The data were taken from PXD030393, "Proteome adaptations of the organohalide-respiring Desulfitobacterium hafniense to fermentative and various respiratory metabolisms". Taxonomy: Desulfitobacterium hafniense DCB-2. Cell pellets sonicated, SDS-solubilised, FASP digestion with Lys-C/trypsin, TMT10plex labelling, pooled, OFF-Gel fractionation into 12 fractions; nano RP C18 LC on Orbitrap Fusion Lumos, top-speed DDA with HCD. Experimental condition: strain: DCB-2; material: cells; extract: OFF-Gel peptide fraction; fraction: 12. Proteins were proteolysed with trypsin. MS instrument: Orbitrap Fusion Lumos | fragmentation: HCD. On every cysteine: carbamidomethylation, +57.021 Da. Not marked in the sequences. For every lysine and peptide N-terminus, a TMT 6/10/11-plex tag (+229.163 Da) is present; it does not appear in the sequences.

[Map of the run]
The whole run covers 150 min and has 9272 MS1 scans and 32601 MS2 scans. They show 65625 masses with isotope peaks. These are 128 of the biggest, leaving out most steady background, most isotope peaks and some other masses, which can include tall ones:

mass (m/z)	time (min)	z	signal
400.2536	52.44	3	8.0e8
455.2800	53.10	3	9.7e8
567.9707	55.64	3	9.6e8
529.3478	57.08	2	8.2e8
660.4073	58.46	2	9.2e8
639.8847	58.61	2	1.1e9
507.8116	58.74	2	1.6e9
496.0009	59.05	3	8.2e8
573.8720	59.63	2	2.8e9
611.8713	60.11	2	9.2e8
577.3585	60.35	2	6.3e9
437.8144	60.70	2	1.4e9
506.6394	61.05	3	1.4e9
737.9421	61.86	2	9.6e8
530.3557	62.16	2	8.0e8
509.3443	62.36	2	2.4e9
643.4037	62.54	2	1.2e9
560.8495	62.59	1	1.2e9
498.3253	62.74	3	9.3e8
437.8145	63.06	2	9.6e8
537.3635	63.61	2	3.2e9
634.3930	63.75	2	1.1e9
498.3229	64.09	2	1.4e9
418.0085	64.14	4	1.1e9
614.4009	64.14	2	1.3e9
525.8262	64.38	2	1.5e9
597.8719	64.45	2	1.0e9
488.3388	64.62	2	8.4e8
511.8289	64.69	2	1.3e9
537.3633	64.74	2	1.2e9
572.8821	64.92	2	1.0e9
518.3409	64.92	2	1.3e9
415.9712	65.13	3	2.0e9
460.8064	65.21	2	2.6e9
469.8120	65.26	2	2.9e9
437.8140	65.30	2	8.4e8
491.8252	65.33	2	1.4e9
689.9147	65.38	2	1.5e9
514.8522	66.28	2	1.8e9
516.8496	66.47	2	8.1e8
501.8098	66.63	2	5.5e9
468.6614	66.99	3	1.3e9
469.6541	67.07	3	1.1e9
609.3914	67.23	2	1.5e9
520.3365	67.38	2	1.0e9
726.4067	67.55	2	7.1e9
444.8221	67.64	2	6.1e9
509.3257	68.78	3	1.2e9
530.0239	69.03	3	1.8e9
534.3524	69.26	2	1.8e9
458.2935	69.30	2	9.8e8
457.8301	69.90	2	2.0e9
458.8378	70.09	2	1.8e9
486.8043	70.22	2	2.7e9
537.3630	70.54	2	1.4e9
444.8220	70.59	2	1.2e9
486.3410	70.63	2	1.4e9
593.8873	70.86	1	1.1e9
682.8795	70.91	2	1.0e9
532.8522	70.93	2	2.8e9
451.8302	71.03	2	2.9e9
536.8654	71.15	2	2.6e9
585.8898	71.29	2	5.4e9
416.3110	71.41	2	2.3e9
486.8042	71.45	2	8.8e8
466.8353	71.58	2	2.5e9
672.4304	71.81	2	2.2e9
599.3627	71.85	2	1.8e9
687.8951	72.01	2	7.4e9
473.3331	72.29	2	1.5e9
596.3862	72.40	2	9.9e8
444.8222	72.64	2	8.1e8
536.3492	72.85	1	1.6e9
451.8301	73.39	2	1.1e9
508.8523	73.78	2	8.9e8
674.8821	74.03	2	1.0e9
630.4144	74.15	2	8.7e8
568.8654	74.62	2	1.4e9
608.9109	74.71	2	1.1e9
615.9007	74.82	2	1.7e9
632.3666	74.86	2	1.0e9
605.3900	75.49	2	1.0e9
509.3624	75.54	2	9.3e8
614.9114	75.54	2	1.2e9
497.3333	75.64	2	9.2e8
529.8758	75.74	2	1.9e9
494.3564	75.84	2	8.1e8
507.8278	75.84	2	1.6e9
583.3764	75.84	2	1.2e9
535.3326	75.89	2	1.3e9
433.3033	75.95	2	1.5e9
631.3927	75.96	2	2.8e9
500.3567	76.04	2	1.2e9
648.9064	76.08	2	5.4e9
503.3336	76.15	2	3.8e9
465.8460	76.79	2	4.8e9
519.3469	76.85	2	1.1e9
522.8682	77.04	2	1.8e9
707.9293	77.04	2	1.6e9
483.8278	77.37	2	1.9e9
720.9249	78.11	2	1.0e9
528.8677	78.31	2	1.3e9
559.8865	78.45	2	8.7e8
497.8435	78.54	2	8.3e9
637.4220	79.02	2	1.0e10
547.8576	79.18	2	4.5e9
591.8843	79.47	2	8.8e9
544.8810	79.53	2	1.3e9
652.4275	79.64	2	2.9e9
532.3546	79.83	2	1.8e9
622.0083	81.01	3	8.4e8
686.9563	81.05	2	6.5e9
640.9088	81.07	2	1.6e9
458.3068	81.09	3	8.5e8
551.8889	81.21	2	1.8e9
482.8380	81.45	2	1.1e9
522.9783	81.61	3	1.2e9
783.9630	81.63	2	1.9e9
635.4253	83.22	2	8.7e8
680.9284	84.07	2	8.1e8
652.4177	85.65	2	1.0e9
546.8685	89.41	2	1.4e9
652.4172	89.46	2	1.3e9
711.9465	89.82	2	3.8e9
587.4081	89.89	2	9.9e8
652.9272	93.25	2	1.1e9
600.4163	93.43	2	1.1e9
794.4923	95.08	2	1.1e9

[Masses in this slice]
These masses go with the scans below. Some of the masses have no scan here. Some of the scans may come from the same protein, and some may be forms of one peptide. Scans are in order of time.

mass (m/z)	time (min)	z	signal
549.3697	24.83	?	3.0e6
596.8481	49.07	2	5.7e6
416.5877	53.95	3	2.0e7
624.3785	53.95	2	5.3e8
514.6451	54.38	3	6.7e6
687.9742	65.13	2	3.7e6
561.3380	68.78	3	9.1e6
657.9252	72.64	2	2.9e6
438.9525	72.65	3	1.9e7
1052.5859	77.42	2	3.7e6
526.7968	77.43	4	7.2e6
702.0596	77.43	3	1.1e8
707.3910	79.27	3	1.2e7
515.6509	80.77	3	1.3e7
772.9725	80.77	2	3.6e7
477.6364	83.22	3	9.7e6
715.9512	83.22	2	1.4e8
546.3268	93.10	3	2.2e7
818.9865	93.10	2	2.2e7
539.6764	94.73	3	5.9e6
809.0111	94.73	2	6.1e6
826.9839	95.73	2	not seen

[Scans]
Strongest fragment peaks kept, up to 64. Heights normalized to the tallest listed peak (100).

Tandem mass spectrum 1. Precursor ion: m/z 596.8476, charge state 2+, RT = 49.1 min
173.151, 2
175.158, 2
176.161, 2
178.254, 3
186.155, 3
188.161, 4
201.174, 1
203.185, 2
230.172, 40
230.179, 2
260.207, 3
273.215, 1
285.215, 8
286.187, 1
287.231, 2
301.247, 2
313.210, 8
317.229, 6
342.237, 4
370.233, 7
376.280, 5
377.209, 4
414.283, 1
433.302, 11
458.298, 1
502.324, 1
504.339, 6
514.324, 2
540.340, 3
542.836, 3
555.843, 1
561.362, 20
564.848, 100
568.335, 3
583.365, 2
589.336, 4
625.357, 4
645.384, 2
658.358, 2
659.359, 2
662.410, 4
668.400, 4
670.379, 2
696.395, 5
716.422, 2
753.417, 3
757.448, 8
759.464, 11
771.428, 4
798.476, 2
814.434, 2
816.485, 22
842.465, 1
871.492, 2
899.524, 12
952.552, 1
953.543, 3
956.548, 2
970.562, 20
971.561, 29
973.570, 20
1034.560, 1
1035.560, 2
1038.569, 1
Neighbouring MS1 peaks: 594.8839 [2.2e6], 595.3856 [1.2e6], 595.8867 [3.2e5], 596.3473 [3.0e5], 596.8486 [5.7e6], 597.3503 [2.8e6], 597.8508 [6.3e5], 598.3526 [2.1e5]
Rank 1: M[Oxidation]GPTGAGK 0.99
Marked peaks:
230.17  intact tag
370.23  b2-CH4SO
376.28  y1
377.21  b1
433.30  y2
504.34  y3
561.36  y4
564.85  parent-CH4SO 2+
568.34  b4-CH4SO
625.36  b5-CH4SO
645.38  y5-NH3
662.41  y5
696.40  b6-CH4SO
753.42  b7-CH4SO
759.46  y6
798.48  y7-H2O
816.49  y7

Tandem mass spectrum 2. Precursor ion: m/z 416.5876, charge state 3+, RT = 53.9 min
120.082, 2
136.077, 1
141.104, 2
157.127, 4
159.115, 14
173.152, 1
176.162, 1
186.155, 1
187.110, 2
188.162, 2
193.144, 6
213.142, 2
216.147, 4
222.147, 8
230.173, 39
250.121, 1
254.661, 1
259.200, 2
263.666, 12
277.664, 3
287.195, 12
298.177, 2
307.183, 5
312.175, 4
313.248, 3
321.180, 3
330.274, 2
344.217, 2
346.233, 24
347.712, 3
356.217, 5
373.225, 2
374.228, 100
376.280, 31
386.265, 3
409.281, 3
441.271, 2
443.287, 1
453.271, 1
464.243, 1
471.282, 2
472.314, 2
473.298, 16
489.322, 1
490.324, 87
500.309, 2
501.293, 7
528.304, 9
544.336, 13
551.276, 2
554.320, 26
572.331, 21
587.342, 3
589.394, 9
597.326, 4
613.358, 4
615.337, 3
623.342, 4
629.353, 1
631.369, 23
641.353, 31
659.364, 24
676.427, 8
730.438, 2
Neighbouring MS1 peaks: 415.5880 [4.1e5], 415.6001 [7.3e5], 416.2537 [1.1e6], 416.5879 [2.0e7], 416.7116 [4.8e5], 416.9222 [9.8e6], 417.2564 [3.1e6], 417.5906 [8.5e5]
Rank 1: GSPTSVNK 0.99
Marked peaks:
159.12  internal SV-CO
187.11  internal SV
230.17  intact tag
259.20  a1
287.20  b1
346.23  a2
356.22  b2-H2O
374.23  b2
376.28  y1
443.29  a3
453.27  b3-H2O
471.28  b3
472.31  y2-H2O
473.30  y2-NH3
490.32  y2
544.34  a4
554.32  b4-H2O
572.33  b4
589.39  y3
631.37  a5
641.35  b5-H2O
659.36  b5
676.43  y4

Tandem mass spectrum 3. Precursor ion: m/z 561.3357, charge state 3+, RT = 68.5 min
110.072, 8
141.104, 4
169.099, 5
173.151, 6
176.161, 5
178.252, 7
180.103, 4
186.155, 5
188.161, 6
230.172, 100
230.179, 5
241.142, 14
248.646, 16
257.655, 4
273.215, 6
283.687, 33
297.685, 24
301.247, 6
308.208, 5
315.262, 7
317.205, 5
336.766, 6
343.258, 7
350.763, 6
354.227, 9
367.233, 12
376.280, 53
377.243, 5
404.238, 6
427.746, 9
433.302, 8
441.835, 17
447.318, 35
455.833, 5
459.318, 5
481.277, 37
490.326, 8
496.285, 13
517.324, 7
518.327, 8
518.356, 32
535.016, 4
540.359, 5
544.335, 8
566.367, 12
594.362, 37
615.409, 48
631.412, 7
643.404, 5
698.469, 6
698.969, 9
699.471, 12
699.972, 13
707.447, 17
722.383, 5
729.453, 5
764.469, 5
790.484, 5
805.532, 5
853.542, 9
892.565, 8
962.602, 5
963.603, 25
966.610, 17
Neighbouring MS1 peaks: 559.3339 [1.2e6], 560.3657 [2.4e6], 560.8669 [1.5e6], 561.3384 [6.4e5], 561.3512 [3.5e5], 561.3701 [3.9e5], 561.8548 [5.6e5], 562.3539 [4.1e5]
Rank 1: HNIIM[Oxidation]VNPAAK 0.99
Marked peaks:
110.07  H immonium
141.10  internal PA-CO
169.10  internal PA
230.17  intact tag
241.14  b2 2+
297.69  b3 2+
308.21  y4 2+
354.23  b4 2+
367.23  b1
376.28  y1
427.75  b5 2+
447.32  y2
481.28  b2
518.36  y3
566.37  a3
594.36  b3
615.41  y4
707.45  b4
729.45  y5
790.48  b5-CH4SO

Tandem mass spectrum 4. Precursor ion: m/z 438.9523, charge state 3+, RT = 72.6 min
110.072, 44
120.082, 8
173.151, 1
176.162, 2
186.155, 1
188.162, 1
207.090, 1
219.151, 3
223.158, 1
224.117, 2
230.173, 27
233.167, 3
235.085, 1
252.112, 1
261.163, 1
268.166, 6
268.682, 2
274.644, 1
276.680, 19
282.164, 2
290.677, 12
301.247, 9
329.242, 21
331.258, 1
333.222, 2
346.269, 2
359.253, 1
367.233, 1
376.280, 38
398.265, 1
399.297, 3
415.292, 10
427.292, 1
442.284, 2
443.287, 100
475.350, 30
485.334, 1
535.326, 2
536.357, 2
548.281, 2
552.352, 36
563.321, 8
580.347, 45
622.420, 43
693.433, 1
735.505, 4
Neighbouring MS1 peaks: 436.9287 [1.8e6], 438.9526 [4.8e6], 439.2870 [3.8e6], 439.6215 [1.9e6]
Rank 1: VNHIFVK 0.99
Marked peaks:
110.07  H immonium
120.08  F immonium
224.12  internal NH-CO
230.17  intact tag
233.17  internal IF-CO
252.11  internal NH
261.16  internal IF
282.16  b3-NH3 2+
290.68  b3 2+
301.25  a1
329.24  b1
359.25  y1-NH3
376.28  y1
415.29  a2
443.29  b2
475.35  y2
552.35  a3
563.32  b3-NH3
580.35  b3
622.42  y3
693.43  b4
735.51  y4

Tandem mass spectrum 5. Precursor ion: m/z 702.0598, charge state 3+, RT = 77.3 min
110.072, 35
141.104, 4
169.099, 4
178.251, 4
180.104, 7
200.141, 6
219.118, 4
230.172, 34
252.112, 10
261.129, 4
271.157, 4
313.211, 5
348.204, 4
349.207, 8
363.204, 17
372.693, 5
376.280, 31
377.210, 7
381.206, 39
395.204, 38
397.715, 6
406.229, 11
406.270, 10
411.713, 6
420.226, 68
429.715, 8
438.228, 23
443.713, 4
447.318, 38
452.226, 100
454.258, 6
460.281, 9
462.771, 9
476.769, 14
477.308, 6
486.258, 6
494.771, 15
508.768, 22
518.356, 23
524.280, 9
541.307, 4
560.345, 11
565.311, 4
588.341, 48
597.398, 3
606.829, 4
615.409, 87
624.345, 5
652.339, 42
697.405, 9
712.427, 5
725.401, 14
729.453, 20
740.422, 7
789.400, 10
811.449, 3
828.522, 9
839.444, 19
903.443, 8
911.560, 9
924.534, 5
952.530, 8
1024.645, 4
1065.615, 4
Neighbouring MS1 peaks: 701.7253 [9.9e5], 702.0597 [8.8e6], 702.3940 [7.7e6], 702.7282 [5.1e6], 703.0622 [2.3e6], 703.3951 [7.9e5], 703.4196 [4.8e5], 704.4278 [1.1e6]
Compared with scan 3, this peptide measures about 422.17 Da heavier. Shared peaks include scan 3's y1, y2, y3, y4 and y5. Shifted by that mass, divided by the ion's charge: that scan's b1 to 789.40 (b4 here), b2 to 903.44 (b5 here), b2 2+ to 452.23 (b5 2+ here), b3 2+ to 508.77 (b6 2+ here), b4 2+ to 565.31 (b7 2+ here).
Rank 1: M[Oxidation]FQHNIIM[Oxidation]VNPAAK 0.99
Marked peaks:
110.07  H immonium
141.10  internal PA-CO
169.10  internal PA
230.17  intact tag
252.11  internal HN
261.13  internal IM[Oxidation]
376.28  y1
377.21  b1
395.20  b4 2+
443.71  b5-NH3 2+
447.32  y2
452.23  b5 2+
460.28  b2-CH4SO
508.77  b6 2+
518.36  y3
524.28  b2
565.31  b7 2+
588.34  b3-CH4SO
597.40  y4-H2O
615.41  y4
624.35  a3
652.34  b3
712.43  y5-NH3
725.40  b4-CH4SO
729.45  y5
789.40  b4
828.52  y6
839.44  b5-CH4SO
903.44  b5
911.56  y7-CH4SO
952.53  b6-CH4SO
1024.65  y8-CH4SO
1065.62  b7-CH4SO

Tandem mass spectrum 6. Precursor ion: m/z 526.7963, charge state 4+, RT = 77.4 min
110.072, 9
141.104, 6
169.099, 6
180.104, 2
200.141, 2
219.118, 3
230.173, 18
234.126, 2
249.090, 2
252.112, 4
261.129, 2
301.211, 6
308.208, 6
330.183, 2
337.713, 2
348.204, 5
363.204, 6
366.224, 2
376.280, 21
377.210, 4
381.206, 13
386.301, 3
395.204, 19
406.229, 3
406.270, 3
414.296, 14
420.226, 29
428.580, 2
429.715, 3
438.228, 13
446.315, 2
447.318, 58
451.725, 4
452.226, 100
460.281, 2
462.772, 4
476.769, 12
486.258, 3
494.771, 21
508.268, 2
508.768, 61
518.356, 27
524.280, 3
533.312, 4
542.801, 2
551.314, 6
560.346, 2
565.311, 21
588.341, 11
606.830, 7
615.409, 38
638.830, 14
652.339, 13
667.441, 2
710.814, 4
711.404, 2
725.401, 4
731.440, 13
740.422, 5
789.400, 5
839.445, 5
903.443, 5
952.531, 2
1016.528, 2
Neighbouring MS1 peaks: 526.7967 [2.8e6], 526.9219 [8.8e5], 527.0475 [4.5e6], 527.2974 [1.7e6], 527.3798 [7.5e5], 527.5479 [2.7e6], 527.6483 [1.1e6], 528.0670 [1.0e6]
The same neutral mass as scan 5, at another charge and at about the same time. The peaks in common include scan 5's b5, b5 2+, b6 2+, b7 2+, y1, y2, y3 and y4.
Rank 1: M[Oxidation]FQHNIIM[Oxidation]VNPAAK 0.99
Marked peaks:
110.07  H immonium
141.10  internal PA-CO
169.10  internal PA
230.17  intact tag
252.11  internal HN
261.13  internal IM[Oxidation]
308.21  y4 2+
376.28  y1
377.21  b1
395.20  b4 2+
447.32  y2
452.23  b5 2+
460.28  b2-CH4SO
508.77  b6 2+
518.36  y3
524.28  b2
565.31  b7 2+
588.34  b3-CH4SO
615.41  y4
638.83  b8 2+
652.34  b3
725.40  b4-CH4SO
789.40  b4
839.45  b5-CH4SO
903.44  b5
952.53  b6-CH4SO
1016.53  b6

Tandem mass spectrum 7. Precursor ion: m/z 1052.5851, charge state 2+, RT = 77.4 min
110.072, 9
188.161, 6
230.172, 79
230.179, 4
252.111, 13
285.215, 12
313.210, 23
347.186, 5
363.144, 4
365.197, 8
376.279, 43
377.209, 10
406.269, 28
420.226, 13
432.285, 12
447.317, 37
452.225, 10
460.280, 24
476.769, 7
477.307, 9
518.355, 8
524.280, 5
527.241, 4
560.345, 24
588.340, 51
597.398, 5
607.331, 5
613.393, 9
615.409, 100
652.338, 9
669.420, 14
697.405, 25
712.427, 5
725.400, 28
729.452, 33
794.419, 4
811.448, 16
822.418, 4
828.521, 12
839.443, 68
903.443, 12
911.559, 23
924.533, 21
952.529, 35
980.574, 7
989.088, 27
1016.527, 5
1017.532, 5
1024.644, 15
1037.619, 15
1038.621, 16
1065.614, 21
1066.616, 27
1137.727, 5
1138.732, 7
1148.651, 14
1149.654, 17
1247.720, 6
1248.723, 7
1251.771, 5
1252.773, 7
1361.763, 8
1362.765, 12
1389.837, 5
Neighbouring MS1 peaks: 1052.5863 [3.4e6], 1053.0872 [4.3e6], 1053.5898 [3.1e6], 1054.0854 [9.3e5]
Same neutral mass as scan 6, at another charge and at about the same time. The peaks in common include scan 6's b2, b3, b5, b6, y1, y2, y3 and y4.
Rank 1: M[Oxidation]FQHNIIM[Oxidation]VNPAAK 0.99
Marked peaks:
110.07  H immonium
230.17  intact tag
365.20  internal HNI
376.28  y1
377.21  b1
447.32  y2
460.28  b2-CH4SO
518.36  y3
524.28  b2
527.24  internal FQHN
588.34  b3-CH4SO
597.40  y4-H2O
615.41  y4
652.34  b3
712.43  y5-NH3
725.40  b4-CH4SO
729.45  y5
828.52  y6
839.44  b5-CH4SO
903.44  b5
911.56  y7-CH4SO
952.53  b6-CH4SO
1016.53  b6
1017.53  b6 isotope
1024.64  y8-CH4SO
1065.61  b7-CH4SO
1066.62  b7-CH4SO isotope
1137.73  y9-CH4SO
1251.77  y10-CH4SO

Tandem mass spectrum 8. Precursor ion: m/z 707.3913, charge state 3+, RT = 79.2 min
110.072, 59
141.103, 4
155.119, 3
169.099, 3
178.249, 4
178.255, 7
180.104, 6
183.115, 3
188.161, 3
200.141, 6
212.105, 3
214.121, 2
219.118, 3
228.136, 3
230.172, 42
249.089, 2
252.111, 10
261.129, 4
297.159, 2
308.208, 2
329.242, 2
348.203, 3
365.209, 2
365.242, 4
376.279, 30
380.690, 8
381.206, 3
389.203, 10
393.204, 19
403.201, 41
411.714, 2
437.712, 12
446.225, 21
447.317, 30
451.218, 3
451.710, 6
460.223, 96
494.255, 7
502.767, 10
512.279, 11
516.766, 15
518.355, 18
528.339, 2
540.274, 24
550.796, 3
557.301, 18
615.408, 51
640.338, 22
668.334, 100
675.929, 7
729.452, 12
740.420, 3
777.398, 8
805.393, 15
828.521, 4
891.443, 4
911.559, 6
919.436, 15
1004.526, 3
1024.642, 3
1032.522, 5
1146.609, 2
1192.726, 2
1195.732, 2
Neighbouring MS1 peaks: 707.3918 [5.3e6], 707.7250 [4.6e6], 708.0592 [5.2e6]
Relative to scan 5, the neutral mass is about 15.99 Da heavier. Shared peaks include that scan's y1, y2, y3, y4, y5 and y6. Moved by the same mass, divided by the ion's charge: scan 5's b1 to 393.20, b2 to 540.27, b3 to 668.33, b4 to 805.39, b4 2+ to 403.20.
Rank 1: M[Dioxidation]FQHNIIM[Oxidation]VNPAAK 0.90
Marked peaks:
110.07  H immonium
141.10  internal PA-CO
169.10  internal PA
200.14  internal NI-CO
212.11  internal NP
214.12  internal VN
228.14  internal NI
230.17  intact tag
252.11  internal HN
261.13  internal IM[Oxidation]
308.21  y4 2+
365.21  a1
376.28  y1
393.20  b1
403.20  b4 2+
447.32  y2
451.22  b5-H2O 2+
451.71  b5-NH3 2+
460.22  b5 2+
512.28  a2
516.77  b6 2+
518.36  y3
540.27  b2
615.41  y4
640.34  a3
668.33  b3
729.45  y5
777.40  a4
805.39  b4
828.52  y6
891.44  a5
911.56  y7-CH4SO
919.44  b5
1004.53  a6
1024.64  y8-CH4SO
1032.52  b6

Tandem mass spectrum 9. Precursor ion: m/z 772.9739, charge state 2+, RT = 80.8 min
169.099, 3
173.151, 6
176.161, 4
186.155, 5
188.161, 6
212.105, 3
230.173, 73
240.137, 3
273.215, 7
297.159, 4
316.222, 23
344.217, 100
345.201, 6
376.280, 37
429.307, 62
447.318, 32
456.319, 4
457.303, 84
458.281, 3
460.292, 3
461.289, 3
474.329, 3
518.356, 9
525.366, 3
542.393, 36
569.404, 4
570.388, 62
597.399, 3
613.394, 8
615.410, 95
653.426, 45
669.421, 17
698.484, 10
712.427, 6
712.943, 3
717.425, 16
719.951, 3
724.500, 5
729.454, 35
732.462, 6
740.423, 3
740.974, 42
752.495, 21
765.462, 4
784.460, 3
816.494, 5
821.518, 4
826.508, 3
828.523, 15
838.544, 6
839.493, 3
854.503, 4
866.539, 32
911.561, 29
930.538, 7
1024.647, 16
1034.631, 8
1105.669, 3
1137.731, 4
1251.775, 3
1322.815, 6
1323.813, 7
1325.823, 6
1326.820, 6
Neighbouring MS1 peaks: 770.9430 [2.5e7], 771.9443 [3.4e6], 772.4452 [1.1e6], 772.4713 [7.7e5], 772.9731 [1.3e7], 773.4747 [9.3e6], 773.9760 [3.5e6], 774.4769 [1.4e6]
Compared with scan 3, this peptide measures about 137.05 Da lighter. The peaks in common include that scan's y1, y2, y3, y4 and y5. Moved by the same mass: that scan's b2 to 344.22 (b1 here), b3 to 457.30 (b2 here), b4 to 570.39 (b3 here).
Rank 1: NIIM[Oxidation]VNPAAK 0.99
Marked peaks:
169.10  internal PA
212.11  internal NP
230.17  intact tag
240.14  internal PAA
316.22  a1
344.22  b1
376.28  y1
429.31  a2
447.32  y2
457.30  b2
518.36  y3
542.39  a3
570.39  b3
597.40  y4-H2O
615.41  y4
653.43  b4-CH4SO
712.43  y5-NH3
717.43  b4
729.45  y5
740.97  parent-CH4SO 2+
752.50  b5-CH4SO
816.49  b5
828.52  y6
866.54  b6-CH4SO
911.56  y7-CH4SO
930.54  b6
1024.65  y8-CH4SO
1034.63  b8-CH4SO
1105.67  b9-CH4SO
1137.73  y9-CH4SO

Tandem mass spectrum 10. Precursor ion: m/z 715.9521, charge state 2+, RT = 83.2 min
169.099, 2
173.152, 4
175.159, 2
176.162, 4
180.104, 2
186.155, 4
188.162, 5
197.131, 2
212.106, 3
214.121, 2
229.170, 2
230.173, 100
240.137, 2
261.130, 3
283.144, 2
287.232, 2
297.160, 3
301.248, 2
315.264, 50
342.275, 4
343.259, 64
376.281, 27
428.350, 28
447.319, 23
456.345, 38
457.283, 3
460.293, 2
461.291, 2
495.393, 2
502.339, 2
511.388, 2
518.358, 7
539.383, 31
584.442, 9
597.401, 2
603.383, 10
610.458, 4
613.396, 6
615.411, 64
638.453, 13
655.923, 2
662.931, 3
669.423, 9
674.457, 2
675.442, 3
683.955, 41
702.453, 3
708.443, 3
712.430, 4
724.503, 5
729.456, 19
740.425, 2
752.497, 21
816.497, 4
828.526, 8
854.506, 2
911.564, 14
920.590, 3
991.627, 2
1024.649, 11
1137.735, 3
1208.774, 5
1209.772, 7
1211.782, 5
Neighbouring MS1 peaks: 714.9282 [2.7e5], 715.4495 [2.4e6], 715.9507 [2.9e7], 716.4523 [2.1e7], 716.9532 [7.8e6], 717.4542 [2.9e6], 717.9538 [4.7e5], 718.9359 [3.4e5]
Compared with scan 9, this peptide measures about 114.04 Da lighter. Shared peaks include that scan's y1, y2, y3, y4, y5 and y6. Moved by the same mass: that scan's b2 to 343.26 (b1 here), b3 to 456.35 (b2 here), b4 to 603.38 (b3 here), b5 to 702.45 (b4 here), b6 to 816.50 (b5 here).
Rank 1: IIM[Oxidation]VNPAAK 0.99
Marked peaks:
169.10  internal PA
212.11  internal NP
214.12  internal VN
230.17  intact tag
240.14  internal PAA
261.13  internal IM[Oxidation]
283.14  internal NPA
315.26  a1
343.26  b1
376.28  y1
428.35  a2
447.32  y2
456.35  b2
518.36  y3
539.38  b3-CH4SO
597.40  y4-H2O
603.38  b3
615.41  y4
638.45  b4-CH4SO
674.46  a4
683.96  parent-CH4SO 2+
702.45  b4
712.43  y5-NH3
729.46  y5
752.50  b5-CH4SO
816.50  b5
828.53  y6
911.56  y7-CH4SO
920.59  b7-CH4SO
991.63  b8-CH4SO
1024.65  y8-CH4SO

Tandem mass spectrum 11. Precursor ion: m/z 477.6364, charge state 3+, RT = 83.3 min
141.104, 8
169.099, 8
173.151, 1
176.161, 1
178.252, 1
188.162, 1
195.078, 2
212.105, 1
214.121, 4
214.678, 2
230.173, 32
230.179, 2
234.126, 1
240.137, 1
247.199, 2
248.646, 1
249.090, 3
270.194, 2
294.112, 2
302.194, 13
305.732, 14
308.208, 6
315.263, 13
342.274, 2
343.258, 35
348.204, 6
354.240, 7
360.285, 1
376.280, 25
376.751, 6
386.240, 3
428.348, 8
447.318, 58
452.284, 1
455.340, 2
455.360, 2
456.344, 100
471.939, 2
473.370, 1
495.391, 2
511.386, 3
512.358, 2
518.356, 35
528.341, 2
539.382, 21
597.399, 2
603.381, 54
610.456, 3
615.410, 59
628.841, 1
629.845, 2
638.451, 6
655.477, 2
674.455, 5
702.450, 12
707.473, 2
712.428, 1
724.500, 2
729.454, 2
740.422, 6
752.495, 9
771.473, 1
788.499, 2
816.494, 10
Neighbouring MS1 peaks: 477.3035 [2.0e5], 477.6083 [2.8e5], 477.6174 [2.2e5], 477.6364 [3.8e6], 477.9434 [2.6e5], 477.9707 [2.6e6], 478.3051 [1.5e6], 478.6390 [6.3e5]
The same neutral mass as scan 10, in a different charge state and at about the same time. The peaks in common include scan 10's b3, b4, b5, y1, y2, y3, y4 and y5.
Rank 1: IIM[Oxidation]VNPAAK 0.99
Marked peaks:
141.10  internal PA-CO
169.10  internal PA
212.11  internal NP
214.12  internal VN
230.17  intact tag
240.14  internal PAA
308.21  y4 2+
315.26  a1
343.26  b1
376.28  y1
428.35  a2
447.32  y2
456.34  b2
518.36  y3
539.38  b3-CH4SO
597.40  y4-H2O
603.38  b3
615.41  y4
638.45  b4-CH4SO
674.46  a4
702.45  b4
712.43  y5-NH3
729.45  y5
752.50  b5-CH4SO
788.50  a5
816.49  b5

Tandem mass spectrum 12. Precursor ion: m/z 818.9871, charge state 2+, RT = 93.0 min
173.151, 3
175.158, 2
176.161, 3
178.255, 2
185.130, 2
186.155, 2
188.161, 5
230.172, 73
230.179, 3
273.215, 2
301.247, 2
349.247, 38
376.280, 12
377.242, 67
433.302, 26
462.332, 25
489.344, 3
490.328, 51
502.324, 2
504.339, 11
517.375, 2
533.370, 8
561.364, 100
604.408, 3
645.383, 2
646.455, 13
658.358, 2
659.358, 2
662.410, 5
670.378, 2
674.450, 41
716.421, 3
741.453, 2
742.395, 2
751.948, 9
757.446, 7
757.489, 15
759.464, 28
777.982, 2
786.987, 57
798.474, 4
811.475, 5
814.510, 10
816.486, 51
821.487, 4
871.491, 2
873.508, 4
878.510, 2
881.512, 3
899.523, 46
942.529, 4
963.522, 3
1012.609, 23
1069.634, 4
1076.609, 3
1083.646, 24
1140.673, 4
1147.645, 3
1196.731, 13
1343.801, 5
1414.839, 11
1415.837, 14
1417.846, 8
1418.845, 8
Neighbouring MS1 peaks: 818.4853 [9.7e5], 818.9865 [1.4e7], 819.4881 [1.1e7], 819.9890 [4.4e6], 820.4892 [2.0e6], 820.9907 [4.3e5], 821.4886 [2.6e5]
Against scan 1, the neutral mass is about 444.28 Da heavier. The peaks in common include that scan's y1, y2, y3, y5, y6 and y7. Shifted by that mass: that scan's b1 to 821.49 (b5 here).
Rank 1: FIALM[Oxidation]GPTGAGK 0.99
Marked peaks:
185.13  internal IA
230.17  intact tag
349.25  a1
376.28  y1
377.24  b1
433.30  y2
462.33  a2
490.33  b2
504.34  y3
533.37  a3
561.36  b3
645.38  y5-NH3
646.46  a4
662.41  y5
674.45  b4
741.45  y6-H2O
757.49  b5-CH4SO
759.46  y6
786.99  parent-CH4SO 2+
798.47  y7-H2O
814.51  b6-CH4SO
816.49  y7
821.49  b5
878.51  b6
899.52  y8-CH4SO
963.52  y8
1012.61  y9-CH4SO
1069.63  b9-CH4SO
1076.61  b8
1083.65  y10-CH4SO
1140.67  b10-CH4SO
1147.65  y10
1196.73  y11-CH4SO

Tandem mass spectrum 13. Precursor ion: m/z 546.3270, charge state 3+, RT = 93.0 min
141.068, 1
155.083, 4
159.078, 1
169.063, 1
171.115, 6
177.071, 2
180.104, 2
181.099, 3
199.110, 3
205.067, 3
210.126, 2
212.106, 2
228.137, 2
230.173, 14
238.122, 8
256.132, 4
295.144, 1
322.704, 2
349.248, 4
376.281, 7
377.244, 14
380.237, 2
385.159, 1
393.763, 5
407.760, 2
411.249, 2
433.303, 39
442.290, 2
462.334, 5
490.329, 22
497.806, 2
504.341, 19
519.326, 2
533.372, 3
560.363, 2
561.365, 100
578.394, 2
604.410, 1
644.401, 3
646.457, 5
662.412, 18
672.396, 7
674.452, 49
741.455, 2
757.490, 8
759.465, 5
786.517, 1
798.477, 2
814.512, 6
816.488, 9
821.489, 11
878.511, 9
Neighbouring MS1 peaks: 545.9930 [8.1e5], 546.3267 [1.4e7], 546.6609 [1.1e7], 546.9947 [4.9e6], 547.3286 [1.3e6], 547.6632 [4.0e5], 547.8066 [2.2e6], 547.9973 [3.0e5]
The same neutral mass as scan 12, in a different charge state and at about the same time. Shared peaks include scan 12's b5, b6, y1, y2, y3, y5, y6 and y7.
Rank 1: FIALM[Oxidation]GPTGAGK 0.99
Marked peaks:
141.07  internal TG-H2O
155.08  internal GP
159.08  internal TG
171.12  internal PT-CO
177.07  internal M[Oxidation]G-CO
181.10  internal PT-H2O
199.11  internal PT
205.07  internal M[Oxidation]G
230.17  intact tag
238.12  internal GPT-H2O
256.13  internal GPT
322.70  y5-H2O 2+
349.25  a1
376.28  y1
377.24  b1
380.24  y6 2+
433.30  y2
462.33  a2
490.33  b2
504.34  y3
533.37  a3
561.37  b3
644.40  y5-H2O
646.46  a4
662.41  y5
674.45  b4
741.46  y6-H2O
757.49  b5-CH4SO
759.47  y6
798.48  y7-H2O
814.51  b6-CH4SO
816.49  y7
821.49  b5
878.51  b6

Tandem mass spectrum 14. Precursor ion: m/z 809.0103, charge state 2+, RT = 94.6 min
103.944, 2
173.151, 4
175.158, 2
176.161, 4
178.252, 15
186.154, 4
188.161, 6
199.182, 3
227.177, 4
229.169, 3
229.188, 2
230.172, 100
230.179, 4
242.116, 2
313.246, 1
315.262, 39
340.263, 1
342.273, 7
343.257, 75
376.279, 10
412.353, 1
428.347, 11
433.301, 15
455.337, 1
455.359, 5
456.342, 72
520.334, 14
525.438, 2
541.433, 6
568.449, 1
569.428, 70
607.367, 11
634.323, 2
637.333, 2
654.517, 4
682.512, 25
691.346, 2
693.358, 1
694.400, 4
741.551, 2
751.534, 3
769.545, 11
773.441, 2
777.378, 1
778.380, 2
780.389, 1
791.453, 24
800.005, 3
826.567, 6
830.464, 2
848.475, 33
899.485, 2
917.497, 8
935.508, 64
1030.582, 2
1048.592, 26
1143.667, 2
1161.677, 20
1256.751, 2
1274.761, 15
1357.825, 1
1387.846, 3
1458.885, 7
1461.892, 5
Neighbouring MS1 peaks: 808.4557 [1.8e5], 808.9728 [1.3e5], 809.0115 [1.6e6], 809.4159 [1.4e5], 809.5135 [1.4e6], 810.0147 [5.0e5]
Rank 1: IILISGPSSSGK 0.99
Marked peaks:
199.18  internal IL-CO
227.18  internal IL
230.17  intact tag
242.12  internal SGP
315.26  a1
340.26  internal ILI
343.26  b1
376.28  y1
428.35  a2
433.30  y2
456.34  b2
520.33  y3
541.43  a3
569.43  b3
607.37  y4
654.52  a4
682.51  b4
694.40  y5
741.55  a5
751.53  b5-H2O
769.55  b5
773.44  y6-H2O
791.45  y6
800.01  parent-H2O 2+
826.57  b6
830.46  y7-H2O
848.48  y7
917.50  y8-H2O
935.51  y8
1030.58  y9-H2O
1048.59  y9
1143.67  y10-H2O
1161.68  y10
1256.75  y11-H2O
1274.76  y11

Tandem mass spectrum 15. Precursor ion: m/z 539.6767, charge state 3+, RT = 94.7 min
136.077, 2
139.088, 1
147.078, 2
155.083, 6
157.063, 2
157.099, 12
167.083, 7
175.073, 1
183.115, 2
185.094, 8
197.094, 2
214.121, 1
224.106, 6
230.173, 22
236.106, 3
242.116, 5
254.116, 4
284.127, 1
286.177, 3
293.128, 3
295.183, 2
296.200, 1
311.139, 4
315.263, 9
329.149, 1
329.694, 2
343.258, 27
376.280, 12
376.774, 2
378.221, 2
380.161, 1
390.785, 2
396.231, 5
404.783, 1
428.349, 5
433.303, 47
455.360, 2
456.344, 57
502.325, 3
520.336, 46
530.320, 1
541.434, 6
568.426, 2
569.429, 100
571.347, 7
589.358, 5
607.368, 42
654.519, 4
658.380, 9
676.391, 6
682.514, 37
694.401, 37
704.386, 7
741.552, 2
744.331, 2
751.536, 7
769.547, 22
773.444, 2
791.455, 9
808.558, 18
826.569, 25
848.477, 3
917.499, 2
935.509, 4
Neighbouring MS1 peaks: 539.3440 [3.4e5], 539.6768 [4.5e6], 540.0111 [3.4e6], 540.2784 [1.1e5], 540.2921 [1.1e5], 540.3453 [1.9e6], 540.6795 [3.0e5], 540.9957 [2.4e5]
The same neutral mass as scan 14, in a different charge state and at about the same time. Shared peaks include scan 14's y1, y2, y3, y4, y5, y6, y7 and y8.
Rank 1: IILISGPSSSGK 0.99
Marked peaks:
147.08  internal SS-CO
155.08  internal GP
157.06  internal SS-H2O
157.10  internal PS-CO
167.08  internal PS-H2O
175.07  internal SS
185.09  internal PS
224.11  internal SGP-H2O
230.17  intact tag
242.12  internal SGP
295.18  y4-H2O 2+
315.26  a1
329.15  internal SGPS
343.26  b1
376.28  y1
396.23  y6 2+
428.35  a2
433.30  y2
456.34  b2
502.33  y3-H2O
520.34  y3
541.43  a3
569.43  b3
589.36  y4-H2O
607.37  y4
654.52  a4
676.39  y5-H2O
682.51  b4
694.40  y5
741.55  a5
751.54  b5-H2O
769.55  b5
773.44  y6-H2O
791.46  y6
808.56  b6-H2O
826.57  b6
848.48  y7
917.50  y8-H2O
935.51  y8

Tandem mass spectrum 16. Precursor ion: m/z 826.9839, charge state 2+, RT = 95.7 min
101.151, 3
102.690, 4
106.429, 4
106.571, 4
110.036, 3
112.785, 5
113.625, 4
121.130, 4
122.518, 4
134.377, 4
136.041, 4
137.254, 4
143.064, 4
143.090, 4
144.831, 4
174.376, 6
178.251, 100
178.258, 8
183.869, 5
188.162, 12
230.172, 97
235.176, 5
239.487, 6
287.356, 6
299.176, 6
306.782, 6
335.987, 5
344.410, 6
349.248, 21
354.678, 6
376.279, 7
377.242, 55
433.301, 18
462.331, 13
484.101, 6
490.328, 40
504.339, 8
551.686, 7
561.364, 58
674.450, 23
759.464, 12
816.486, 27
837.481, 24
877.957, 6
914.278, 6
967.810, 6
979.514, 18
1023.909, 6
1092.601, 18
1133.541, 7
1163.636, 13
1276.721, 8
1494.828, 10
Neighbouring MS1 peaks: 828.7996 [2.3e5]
Relative to scan 12, the neutral mass is about 15.99 Da heavier. Recurring here: scan 12's b2, b3, b4, y1, y2, y3, y6 and y7. Shifted by that mass: that scan's b5 to 837.48, b8 to 1092.60, y8 to 979.51, y10 to 1163.64.
Rank 1: FIALM[Dioxidation]GPTGAGK 0.90
Marked peaks:
230.17  intact tag
349.25  a1
376.28  y1
377.24  b1
433.30  y2
462.33  a2
490.33  b2
504.34  y3
561.36  b3
674.45  b4
759.46  y6
816.49  y7
837.48  b5
979.51  y8
1092.60  b8
1163.64  y10
1276.72  y11

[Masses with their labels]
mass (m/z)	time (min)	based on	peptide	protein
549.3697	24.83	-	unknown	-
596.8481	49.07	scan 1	M[Oxidation]GPTGAGK	ABC transporter related (B8FSB6)
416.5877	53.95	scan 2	GSPTSVNK	Electron transfer flavoprotein small subunit (B8FX81)
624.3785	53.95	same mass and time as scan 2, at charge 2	GSPTSVNK	Electron transfer flavoprotein small subunit (B8FX81)
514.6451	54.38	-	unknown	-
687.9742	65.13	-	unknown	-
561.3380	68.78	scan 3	HNIIM[Oxidation]VNPAAK	Electron transfer flavoprotein small subunit (B8FX81)
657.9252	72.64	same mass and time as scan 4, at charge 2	VNHIFVK	Phosphoribulokinase/uridine kinase (B8G016)
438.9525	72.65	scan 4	VNHIFVK	Phosphoribulokinase/uridine kinase (B8G016)
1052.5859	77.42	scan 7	M[Oxidation]FQHNIIM[Oxidation]VNPAAK	Electron transfer flavoprotein small subunit (B8FX81)
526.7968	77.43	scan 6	M[Oxidation]FQHNIIM[Oxidation]VNPAAK	Electron transfer flavoprotein small subunit (B8FX81)
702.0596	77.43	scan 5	M[Oxidation]FQHNIIM[Oxidation]VNPAAK	Electron transfer flavoprotein small subunit (B8FX81)
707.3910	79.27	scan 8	M[Dioxidation]FQHNIIM[Oxidation]VNPAAK	Electron transfer flavoprotein small subunit (B8FX81)
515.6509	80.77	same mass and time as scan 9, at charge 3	NIIM[Oxidation]VNPAAK	Electron transfer flavoprotein small subunit (B8FX81)
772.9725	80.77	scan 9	NIIM[Oxidation]VNPAAK	Electron transfer flavoprotein small subunit (B8FX81)
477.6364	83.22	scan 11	IIM[Oxidation]VNPAAK	Electron transfer flavoprotein small subunit (B8FX81)
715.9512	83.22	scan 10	IIM[Oxidation]VNPAAK	Electron transfer flavoprotein small subunit (B8FX81)
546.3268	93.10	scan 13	FIALM[Oxidation]GPTGAGK	ABC transporter related (B8FSB6)
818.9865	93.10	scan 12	FIALM[Oxidation]GPTGAGK	ABC transporter related (B8FSB6)
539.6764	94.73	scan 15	IILISGPSSSGK	Phosphoribulokinase/uridine kinase (B8G016)
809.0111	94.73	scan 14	IILISGPSSSGK	Phosphoribulokinase/uridine kinase (B8G016)
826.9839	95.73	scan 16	FIALM[Dioxidation]GPTGAGK	ABC transporter related (B8FSB6)

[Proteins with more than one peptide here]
- Scans 1, 12, 13 and 16: 2 peptides of ABC transporter related (Dhaf_3888, B8FSB6). These scans cover residues 34-45 of its 593 residues.
- Scans 2, 3, 5, 6, 7, 8, 9, 10 and 11: 5 peptides of Electron transfer flavoprotein small subunit (Dhaf_2776, B8FX81). These scans cover residues 223-230 and 260-273 of its 277 residues.
- Scans 4, 14 and 15: 2 peptides of Phosphoribulokinase/uridine kinase (Dhaf_3054, B8G016). These scans cover residues 87-93 and 201-212 of its 462 residues.